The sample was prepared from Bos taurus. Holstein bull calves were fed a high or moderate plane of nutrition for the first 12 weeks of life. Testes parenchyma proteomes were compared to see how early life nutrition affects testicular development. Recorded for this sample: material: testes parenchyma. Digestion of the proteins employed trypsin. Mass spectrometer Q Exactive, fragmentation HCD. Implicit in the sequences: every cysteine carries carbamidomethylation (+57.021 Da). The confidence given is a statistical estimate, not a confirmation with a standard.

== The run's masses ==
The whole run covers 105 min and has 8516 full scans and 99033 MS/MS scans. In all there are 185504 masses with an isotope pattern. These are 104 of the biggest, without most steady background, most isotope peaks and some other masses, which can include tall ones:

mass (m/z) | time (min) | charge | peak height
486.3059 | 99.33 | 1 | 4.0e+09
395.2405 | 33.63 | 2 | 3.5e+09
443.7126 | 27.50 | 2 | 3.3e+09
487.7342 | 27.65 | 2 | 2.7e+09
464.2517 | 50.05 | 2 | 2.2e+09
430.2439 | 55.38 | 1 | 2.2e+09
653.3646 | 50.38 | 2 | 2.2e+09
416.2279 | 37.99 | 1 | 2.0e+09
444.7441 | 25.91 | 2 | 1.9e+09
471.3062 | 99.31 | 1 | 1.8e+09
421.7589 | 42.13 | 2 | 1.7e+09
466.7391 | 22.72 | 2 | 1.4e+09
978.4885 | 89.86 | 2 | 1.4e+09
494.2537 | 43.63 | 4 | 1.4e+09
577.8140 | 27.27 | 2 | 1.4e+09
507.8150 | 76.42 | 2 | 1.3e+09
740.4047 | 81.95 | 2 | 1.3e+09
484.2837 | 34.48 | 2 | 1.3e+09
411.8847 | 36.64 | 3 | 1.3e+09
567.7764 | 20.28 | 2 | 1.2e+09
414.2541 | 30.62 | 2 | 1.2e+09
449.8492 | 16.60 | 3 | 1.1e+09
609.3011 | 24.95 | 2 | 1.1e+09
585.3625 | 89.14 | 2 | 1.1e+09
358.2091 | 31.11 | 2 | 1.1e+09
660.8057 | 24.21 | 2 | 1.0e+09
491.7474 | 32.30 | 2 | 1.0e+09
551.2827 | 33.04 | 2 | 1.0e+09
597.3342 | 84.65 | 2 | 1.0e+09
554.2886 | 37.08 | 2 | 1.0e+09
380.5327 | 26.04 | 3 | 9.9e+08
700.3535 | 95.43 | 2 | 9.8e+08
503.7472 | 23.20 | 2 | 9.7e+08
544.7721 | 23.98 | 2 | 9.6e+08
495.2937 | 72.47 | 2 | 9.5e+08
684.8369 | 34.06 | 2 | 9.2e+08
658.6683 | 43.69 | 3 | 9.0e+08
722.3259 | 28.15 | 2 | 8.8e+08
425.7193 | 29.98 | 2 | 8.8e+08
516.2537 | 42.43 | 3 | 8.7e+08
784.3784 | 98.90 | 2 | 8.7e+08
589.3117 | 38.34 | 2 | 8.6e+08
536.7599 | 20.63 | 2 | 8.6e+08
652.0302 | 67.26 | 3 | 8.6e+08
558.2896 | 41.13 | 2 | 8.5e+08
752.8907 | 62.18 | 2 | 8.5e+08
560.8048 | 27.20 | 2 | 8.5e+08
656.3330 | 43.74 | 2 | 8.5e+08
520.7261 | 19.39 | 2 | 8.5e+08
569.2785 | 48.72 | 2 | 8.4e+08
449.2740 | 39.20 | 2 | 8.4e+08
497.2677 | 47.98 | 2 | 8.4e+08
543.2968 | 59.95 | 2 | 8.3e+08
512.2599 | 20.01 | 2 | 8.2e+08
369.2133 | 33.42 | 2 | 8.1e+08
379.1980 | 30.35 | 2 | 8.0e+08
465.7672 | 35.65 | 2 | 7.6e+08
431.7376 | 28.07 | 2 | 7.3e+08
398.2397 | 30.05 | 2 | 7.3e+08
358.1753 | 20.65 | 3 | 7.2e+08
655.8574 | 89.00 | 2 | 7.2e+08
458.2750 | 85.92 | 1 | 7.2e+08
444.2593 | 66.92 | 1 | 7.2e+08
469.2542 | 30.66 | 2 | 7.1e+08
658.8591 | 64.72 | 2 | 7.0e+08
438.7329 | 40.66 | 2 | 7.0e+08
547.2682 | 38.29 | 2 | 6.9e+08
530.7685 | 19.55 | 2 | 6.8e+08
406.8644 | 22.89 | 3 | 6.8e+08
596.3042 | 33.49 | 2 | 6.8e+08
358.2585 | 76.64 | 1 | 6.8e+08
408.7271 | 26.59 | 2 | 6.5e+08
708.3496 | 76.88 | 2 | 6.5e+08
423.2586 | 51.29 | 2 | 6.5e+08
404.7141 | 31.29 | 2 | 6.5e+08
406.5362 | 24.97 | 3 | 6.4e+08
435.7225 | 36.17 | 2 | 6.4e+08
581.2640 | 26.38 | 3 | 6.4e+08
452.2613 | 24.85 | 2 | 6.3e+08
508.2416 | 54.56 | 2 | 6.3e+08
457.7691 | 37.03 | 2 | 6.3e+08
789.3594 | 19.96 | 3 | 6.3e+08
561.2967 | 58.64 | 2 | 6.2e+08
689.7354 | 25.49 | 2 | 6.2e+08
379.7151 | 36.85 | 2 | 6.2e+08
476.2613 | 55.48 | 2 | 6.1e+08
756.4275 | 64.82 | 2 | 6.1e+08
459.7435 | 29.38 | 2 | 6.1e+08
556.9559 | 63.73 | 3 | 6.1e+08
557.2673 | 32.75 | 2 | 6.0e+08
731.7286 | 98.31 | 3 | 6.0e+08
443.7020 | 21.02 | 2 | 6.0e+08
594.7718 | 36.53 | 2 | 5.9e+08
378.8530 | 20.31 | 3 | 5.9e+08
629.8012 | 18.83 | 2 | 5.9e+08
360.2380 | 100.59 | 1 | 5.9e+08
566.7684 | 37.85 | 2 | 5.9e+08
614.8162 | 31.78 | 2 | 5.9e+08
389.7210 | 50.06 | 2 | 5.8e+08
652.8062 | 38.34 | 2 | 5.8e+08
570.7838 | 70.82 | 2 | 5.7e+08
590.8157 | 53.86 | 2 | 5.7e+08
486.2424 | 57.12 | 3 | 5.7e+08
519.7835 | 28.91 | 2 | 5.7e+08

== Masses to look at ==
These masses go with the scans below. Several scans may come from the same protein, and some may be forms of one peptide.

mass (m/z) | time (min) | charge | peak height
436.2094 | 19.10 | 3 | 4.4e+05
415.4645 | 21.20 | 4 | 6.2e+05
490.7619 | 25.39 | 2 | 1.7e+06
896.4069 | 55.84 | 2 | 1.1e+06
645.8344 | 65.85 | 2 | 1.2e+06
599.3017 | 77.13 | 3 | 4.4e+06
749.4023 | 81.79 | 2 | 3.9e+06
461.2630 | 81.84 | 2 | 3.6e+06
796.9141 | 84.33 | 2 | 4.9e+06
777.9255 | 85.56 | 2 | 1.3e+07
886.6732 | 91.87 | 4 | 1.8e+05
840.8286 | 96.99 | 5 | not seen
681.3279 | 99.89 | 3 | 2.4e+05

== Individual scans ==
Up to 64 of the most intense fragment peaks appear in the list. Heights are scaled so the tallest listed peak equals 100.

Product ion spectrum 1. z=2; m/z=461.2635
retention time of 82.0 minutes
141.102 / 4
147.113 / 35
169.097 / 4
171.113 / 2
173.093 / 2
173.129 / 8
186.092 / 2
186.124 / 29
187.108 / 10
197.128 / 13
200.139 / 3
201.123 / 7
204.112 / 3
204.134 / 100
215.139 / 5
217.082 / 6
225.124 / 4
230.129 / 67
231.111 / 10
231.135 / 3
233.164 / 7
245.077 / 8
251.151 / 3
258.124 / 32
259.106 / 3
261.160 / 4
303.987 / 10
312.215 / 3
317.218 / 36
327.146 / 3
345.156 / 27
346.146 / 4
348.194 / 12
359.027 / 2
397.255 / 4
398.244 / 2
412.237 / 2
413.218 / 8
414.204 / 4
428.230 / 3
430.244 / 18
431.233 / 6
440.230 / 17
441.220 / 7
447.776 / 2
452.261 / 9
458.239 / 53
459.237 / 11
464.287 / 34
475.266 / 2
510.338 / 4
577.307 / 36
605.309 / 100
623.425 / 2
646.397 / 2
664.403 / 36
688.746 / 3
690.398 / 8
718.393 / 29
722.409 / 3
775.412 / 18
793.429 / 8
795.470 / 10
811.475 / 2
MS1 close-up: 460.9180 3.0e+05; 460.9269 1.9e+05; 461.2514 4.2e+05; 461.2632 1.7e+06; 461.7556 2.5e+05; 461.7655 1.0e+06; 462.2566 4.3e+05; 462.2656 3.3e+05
Peaks accounted for: no assignments
Possible peptides: no reliable match

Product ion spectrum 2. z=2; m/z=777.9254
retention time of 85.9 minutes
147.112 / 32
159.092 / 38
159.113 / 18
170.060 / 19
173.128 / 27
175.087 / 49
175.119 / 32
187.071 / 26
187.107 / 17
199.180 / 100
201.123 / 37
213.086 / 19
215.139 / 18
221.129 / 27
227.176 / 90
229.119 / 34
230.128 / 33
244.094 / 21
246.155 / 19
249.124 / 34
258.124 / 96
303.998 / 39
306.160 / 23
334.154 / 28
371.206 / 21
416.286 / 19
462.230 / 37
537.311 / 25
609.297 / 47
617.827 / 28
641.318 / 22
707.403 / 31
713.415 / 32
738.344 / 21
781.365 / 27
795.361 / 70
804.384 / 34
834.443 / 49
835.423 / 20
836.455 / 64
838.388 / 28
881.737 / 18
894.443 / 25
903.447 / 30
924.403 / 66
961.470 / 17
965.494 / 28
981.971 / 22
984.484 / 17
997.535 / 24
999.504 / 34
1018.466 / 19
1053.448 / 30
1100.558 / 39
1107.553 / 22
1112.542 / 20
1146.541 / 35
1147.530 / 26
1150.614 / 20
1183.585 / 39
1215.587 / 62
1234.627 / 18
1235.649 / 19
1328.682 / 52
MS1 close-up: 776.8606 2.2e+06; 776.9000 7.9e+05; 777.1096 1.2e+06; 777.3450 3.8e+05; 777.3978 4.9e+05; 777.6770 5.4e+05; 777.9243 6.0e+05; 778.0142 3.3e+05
Peaks accounted for:
147.11,y1
416.29,y4
707.40,y6
836.46,y7
999.50,y8
1100.56,y9
1215.59,y10
1328.68,y11
227.18,b2
199.18,a2
Possible peptides:
1. LLLDTYEYQGLVK	almost certain, 99%
Source protein: Centromere protein V (CENPV, G3N1U1)
Likely interfering peptide: AFVHWYVGEGMEEGEFSEAR (3+), giving y1 175.12, y2 246.16, y4 462.23, y5 609.30, b5 641.32, y6 738.34, y7 795.36, b6 804.38, b7 903.45, y8 924.40, y9 1053.45, b10 1146.54

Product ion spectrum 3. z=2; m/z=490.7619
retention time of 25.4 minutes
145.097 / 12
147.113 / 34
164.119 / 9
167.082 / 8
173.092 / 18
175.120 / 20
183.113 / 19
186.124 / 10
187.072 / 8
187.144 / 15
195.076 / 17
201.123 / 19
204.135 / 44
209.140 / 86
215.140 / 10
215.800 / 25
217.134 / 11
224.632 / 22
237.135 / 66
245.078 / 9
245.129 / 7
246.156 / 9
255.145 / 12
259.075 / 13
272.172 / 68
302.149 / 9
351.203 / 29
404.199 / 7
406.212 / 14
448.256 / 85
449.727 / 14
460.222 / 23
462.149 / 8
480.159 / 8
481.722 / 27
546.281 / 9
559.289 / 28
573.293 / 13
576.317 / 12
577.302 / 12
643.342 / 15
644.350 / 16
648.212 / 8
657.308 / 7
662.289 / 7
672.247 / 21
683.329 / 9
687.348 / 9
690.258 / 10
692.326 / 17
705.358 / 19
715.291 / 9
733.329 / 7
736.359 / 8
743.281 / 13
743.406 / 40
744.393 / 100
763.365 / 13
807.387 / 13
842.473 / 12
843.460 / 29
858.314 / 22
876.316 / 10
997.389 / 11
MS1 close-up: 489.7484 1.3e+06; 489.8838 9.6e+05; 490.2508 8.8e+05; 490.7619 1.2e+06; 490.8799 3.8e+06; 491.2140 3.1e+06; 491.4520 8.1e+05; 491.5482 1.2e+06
Peaks accounted for:
175.12,y1
272.17,y2
643.34,y5
744.39,y6
843.46,y7
237.14,b2
255.15,y2-NH3
217.13,b4-H2O++
692.33,b6-NH3
209.14,a2
Possible peptides:
1. HVTLEQ(deam)PR	almost certain, 98%
Source protein: Beta-2-microglobulin (B2M, P01888)

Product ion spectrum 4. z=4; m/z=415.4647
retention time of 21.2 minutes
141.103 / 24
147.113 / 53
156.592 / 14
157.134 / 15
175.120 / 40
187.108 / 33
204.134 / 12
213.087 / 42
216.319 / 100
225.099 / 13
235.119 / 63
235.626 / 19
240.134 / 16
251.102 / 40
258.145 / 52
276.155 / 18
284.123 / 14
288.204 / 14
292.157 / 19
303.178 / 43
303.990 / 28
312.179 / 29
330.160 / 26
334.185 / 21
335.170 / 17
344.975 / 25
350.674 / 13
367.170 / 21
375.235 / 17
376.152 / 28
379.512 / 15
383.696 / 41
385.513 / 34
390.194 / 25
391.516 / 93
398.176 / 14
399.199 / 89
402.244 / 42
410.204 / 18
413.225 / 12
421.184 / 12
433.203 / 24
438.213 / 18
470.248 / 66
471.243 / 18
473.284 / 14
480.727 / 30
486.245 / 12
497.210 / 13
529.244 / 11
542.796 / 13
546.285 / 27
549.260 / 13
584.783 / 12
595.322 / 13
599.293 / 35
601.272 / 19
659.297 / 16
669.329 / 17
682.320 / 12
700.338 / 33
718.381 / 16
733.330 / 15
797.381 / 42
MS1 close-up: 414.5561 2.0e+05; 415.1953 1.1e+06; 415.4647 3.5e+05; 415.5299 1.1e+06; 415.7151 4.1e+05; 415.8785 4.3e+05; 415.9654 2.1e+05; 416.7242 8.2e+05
Peaks accounted for:
175.12,y1
303.18,y2
402.24,y3
473.28,y4
718.38,y7
235.12,b2
334.19,b3
549.26,b11-H2O++
584.78,b12-H2O++
Possible peptides:
1. PHVLADGNHSSAAVQR	highly likely, 90%
Source protein: Afadin (AFDN, A0A3Q1M9W3)

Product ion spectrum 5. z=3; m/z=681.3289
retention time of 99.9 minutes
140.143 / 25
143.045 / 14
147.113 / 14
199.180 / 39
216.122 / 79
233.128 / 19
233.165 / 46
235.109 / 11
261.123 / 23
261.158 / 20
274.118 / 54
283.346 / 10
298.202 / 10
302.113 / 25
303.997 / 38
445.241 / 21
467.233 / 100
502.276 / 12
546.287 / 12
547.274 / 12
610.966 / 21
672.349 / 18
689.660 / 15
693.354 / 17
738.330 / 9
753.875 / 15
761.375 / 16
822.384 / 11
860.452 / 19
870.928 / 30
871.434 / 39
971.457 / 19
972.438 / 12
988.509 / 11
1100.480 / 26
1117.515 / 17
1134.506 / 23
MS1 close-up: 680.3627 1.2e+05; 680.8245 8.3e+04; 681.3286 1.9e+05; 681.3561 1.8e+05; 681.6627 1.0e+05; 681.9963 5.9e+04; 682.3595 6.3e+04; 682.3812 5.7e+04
Peaks accounted for:
147.11,y1
445.24,y4
546.29,y5
693.35,y6
1117.52,y10
672.35,y12++
753.88,y13++
870.93,y15++
302.11,b2
274.12,a2
871.43,y15++ isotope
Possible peptides:
1. DWSFYLLSHAEFTPNSK	almost certain, 99%
Source protein: Beta-2-microglobulin (B2M, P01888)

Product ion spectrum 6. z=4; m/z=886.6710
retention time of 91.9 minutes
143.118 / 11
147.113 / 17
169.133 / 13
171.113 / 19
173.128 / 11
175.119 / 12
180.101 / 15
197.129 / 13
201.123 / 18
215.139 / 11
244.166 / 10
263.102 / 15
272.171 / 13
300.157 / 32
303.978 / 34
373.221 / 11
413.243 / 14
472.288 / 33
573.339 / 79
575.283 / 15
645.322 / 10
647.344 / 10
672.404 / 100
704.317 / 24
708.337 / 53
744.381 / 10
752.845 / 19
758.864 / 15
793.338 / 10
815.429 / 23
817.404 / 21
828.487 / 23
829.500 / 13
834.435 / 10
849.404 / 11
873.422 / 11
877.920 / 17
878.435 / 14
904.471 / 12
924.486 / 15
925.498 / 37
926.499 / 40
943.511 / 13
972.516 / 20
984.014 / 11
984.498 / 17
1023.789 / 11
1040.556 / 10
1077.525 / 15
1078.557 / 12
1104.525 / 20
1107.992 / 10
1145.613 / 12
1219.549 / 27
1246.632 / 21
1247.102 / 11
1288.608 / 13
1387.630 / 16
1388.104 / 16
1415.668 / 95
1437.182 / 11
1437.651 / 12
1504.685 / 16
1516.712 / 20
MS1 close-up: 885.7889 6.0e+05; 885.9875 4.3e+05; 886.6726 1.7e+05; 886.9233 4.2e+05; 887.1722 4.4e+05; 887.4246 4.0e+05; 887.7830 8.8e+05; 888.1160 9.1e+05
Peaks accounted for:
175.12,y1
272.17,y2
373.22,y3
472.29,y4
573.34,y5
672.40,y6
828.49,y8
943.51,y9
645.32,y12++
263.10,b2
793.34,b7
925.50,y9-H2O
926.50,y9-NH3
Possible peptides:
1. FDDSSIQLFGSGIQPHHCDLTNMDGVVTVTPR	highly likely, 90%
Source protein: Afadin (AFDN, A0A3Q1M9W3)

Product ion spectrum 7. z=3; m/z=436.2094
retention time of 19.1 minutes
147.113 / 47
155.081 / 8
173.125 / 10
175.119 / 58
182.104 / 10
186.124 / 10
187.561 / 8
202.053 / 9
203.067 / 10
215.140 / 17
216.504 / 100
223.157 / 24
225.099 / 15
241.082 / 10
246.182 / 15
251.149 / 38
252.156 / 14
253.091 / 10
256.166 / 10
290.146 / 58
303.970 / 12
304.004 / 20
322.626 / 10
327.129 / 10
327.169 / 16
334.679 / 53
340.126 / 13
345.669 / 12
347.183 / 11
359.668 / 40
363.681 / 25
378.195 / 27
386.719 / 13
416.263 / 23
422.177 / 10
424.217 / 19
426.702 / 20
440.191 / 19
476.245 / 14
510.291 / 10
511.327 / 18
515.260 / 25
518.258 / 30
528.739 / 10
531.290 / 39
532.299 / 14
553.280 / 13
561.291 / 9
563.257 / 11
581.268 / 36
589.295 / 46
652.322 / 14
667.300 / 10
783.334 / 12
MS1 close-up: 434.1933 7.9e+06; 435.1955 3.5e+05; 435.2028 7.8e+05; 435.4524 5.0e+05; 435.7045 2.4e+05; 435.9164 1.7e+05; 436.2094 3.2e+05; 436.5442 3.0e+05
Peaks accounted for:
175.12,y1
290.15,y2
518.26,y4
589.30,y5
363.68,y6++
528.74,y9++
251.15,b2
581.27,b5
359.67,b6++
347.18,b3-H2O
563.26,b5-H2O
223.16,a2
Possible peptides:
1. HLNSEHALDDR	almost certain, 99%
Source protein: Forkhead box protein P1 (FOXP1, A4IFD2)

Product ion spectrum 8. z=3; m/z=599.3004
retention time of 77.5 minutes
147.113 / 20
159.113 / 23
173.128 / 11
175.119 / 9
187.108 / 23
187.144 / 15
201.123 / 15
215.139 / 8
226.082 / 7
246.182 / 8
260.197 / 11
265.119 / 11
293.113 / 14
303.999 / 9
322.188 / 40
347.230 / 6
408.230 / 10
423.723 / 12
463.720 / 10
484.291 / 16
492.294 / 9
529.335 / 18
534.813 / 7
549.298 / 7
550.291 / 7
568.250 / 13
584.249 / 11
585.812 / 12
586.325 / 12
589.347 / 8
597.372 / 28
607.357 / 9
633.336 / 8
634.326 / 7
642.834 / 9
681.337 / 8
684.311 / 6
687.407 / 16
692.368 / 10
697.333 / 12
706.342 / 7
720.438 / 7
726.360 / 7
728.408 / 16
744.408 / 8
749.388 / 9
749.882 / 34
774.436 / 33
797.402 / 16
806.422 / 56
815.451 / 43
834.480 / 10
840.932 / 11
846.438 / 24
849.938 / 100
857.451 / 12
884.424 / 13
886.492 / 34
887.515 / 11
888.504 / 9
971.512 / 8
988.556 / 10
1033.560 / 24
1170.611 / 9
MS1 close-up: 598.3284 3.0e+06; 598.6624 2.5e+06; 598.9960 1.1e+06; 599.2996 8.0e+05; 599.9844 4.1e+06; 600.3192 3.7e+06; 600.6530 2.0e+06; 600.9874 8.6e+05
Peaks accounted for:
175.12,y1
322.19,y2
584.25,y4
697.33,y5
484.29,b4
597.37,b5
728.41,b6
857.45,b7
971.51,b8
550.29,b9++
633.34,y5-CH4SO
Possible peptides:
1. IRVDIMENQIM(ox)DFR	almost certain, 99%
Source protein: Glutathione S-transferase (GSTM3, Q2KIV8)
Likely interfering peptide: VSLDVNHFAPEELTVK (3+), giving y1 147.11, b2 187.11, y2 246.18, y3 347.23, y7 815.45, y8 886.49, y9 1033.56, y10 1170.61

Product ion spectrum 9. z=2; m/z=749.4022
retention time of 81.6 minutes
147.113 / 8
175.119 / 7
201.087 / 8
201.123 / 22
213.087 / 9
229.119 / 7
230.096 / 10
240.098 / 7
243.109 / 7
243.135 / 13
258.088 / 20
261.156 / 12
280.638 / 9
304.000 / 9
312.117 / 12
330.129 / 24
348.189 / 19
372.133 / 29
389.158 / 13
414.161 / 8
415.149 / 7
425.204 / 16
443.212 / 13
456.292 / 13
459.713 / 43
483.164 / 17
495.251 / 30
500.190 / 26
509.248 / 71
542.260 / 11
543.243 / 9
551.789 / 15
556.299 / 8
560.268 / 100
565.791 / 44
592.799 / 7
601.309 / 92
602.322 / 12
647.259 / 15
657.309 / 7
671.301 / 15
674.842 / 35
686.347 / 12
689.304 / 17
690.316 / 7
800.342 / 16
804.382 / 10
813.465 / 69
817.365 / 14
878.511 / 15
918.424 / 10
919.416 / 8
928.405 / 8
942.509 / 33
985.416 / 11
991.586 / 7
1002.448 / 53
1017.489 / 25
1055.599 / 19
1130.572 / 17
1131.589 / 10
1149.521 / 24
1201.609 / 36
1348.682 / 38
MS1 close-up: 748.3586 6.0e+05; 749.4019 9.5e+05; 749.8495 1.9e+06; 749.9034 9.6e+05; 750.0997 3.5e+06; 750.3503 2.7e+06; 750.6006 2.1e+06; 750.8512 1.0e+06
Peaks accounted for:
175.12,y1
456.29,y4
813.47,y7
942.51,y8
1055.60,y9
201.09,b2
330.13,b3
443.21,b4
556.30,b5
878.51,y8-CH4SO
312.12,b3-H2O
425.20,b4-H2O
Possible peptides:
1. EAELLEPLM(ox)PAIR	almost certain, 99%
Source protein: Coatomer subunit beta (COPB1, A0JN39)

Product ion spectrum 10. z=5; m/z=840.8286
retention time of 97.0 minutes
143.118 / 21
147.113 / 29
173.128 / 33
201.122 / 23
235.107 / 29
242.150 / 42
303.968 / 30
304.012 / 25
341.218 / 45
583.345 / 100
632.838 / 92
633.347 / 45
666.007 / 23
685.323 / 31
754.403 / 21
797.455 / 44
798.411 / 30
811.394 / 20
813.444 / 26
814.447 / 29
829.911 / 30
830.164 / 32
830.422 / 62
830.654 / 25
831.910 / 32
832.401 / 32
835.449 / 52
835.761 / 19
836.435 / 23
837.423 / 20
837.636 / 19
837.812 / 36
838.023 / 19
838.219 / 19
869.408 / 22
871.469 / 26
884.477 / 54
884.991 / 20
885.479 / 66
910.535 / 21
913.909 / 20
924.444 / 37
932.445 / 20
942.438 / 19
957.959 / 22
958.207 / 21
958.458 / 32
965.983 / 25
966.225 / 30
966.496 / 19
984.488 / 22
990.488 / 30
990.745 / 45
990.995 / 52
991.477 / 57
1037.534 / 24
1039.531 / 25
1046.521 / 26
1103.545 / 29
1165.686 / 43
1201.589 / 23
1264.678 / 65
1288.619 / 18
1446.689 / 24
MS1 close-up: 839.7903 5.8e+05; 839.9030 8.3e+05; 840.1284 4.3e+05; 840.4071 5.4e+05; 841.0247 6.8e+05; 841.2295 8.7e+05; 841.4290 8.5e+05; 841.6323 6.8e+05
Peaks accounted for:
147.11,y1
1165.69,y10
583.35,y10++
835.45,y14++
884.99,y15++
1046.52,y17++
1103.55,y18++
242.15,b2
341.22,b3
884.48,b7
811.39,b20+++
1037.53,y17-H2O++
932.45,b16-H2O++
837.42,prec-NH3^5
Possible peptides:
1. IQVYSRHPPEDGKPNYLNCYVYGFHPPQIEIDLLK	highly likely, 90%
Source protein: Beta-2-microglobulin (B2M, P01888)

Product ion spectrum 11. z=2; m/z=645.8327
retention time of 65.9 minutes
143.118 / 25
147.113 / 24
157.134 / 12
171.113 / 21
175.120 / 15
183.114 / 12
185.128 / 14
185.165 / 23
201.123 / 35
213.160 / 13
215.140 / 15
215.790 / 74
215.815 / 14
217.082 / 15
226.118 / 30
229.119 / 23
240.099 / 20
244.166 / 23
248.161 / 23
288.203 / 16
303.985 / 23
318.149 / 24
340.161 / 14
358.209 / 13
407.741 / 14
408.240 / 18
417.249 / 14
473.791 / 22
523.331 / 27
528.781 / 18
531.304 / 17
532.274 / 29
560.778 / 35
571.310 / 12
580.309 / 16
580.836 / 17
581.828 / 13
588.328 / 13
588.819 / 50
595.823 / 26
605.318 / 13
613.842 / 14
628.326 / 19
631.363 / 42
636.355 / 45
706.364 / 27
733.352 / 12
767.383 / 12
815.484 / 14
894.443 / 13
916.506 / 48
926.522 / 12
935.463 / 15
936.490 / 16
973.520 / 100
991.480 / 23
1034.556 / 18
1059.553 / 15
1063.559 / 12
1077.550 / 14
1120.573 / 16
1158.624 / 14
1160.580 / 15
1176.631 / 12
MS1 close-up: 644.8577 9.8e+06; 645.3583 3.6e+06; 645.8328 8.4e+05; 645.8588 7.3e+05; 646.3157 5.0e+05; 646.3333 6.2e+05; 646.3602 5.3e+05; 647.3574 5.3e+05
Peaks accounted for:
147.11,y1
248.16,y2
605.32,y5
706.36,y6
916.51,y8
973.52,y9
1120.57,y10
560.78,y10++
171.11,b2
318.15,b3
528.78,y10-CH4SO++
143.12,a2
Possible peptides:
1. GLM(ox)GPLTELDTK	almost certain, 99%
Source protein: Transcriptional adapter 3 (TADA3, Q5EAE2)

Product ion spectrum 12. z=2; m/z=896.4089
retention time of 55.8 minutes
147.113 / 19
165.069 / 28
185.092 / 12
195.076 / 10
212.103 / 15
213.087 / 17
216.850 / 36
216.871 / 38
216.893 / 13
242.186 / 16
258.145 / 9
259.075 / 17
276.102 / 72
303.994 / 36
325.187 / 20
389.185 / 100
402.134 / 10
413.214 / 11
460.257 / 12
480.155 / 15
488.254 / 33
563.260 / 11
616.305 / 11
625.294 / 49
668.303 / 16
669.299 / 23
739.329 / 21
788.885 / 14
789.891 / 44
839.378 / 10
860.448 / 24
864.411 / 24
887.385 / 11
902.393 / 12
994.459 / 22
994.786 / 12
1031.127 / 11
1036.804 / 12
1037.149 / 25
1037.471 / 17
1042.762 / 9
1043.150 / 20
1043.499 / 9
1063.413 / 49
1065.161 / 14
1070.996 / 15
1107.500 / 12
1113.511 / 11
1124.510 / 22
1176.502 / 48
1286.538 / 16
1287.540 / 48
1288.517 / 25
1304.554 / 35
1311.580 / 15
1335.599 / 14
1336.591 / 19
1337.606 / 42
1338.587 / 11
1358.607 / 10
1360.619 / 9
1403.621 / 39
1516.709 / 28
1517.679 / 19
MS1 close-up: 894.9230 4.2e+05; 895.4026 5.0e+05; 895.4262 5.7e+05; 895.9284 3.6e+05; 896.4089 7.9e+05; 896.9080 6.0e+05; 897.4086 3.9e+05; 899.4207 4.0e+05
Peaks accounted for:
147.11,y1
413.21,y3
625.29,y5
1063.41,y8
1176.50,y9
1304.55,y10
1403.62,y11
1516.71,y12
276.10,b2
389.19,b3
488.25,b4
616.31,b5
258.15,y2-H2O
1286.54,y10-H2O
1287.54,y10-NH3
212.10,b2-CH4SO
259.08,b2-NH3
325.19,b3-CH4SO
460.26,a4
864.41,prec-CH4SO++
185.09,internal N(deam)P-CO
213.09,internal N(deam)P
Possible peptides:
1. M(ox)QLVQLCYN(deam)PDHEK	more likely than not, 80%
Source protein: Glutathione S-transferase (GSTM3, Q2KIV8), if the peptide is right

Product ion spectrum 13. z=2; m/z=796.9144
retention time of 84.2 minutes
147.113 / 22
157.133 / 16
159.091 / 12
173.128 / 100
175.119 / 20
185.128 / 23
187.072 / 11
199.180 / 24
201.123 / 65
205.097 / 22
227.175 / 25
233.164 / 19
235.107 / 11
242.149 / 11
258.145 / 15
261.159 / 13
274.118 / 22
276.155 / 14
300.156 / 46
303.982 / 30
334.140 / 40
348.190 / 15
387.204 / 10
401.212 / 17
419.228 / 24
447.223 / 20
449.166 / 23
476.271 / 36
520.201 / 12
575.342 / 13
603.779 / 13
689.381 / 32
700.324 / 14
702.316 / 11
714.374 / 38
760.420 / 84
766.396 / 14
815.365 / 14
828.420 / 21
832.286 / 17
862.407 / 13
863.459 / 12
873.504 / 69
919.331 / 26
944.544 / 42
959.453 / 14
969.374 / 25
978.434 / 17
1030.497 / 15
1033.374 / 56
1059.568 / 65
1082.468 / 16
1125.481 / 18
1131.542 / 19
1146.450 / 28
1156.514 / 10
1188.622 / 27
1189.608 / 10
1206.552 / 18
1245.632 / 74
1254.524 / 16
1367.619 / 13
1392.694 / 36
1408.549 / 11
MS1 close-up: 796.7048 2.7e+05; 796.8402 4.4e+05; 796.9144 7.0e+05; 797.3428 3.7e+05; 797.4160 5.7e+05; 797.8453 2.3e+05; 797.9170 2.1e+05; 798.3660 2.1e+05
Peaks accounted for:
147.11,y1
276.16,y2
476.27,y4
575.34,y5
689.38,y6
760.42,y7
873.50,y8
944.54,y9
1059.57,y10
1245.63,y12
1392.69,y13
201.12,b2
348.19,b3
258.15,y2-H2O
387.20,b4-H2O
702.32,b7-H2O
173.13,a2
157.13,internal AL-CO
185.13,internal AL
187.07,internal GE
205.10,internal FG
233.16,internal IF-CO
261.16,internal IF
300.16,internal DAL
334.14,internal FGE
447.22,internal IFGE
449.17,internal FGED
Possible peptides:
1. SIFGEDALANVSIEK	almost certain, 99%
Source protein: Coatomer subunit beta (COPB1, A0JN39)

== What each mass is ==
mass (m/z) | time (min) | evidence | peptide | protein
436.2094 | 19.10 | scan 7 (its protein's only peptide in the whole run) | HLNSEHALDDR | FOXP1 (rests on one peptide)
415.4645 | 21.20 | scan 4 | PHVLADGNHSSAAVQR | AFDN
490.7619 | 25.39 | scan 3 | HVTLEQ(deam)PR | B2M
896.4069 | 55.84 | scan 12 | M(ox)QLVQLCYN(deam)PDHEK (uncertain) | GSTM3, if the peptide is right
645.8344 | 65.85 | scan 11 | GLM(ox)GPLTELDTK | TADA3
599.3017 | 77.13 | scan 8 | IRVDIMENQIM(ox)DFR | GSTM3
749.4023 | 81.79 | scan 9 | EAELLEPLM(ox)PAIR | COPB1
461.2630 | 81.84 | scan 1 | not assigned | -
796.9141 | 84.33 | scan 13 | SIFGEDALANVSIEK | COPB1
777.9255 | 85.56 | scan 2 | LLLDTYEYQGLVK | CENPV
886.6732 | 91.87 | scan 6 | FDDSSIQLFGSGIQPHHCDLTNMDGVVTVTPR | AFDN
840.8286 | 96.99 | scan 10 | IQVYSRHPPEDGKPNYLNCYVYGFHPPQIEIDLLK | B2M
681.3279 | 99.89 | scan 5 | DWSFYLLSHAEFTPNSK | B2M

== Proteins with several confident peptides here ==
- Scans 3, 5 and 10: 3 peptides of Beta-2-microglobulin (B2M, P01888). These scans cover residues 27-61, 78-94 and 103-110 of its 118 residues.
- Scans 4 and 6: 2 peptides of Afadin (AFDN, A0A3Q1M9W3). These scans cover residues 419-450 and 1249-1264 of its 1836 residues.
- Scans 9 and 13: 2 peptides of Coatomer subunit beta (COPB1, A0JN39). These scans cover residues 129-141 and 899-913 of its 953 residues.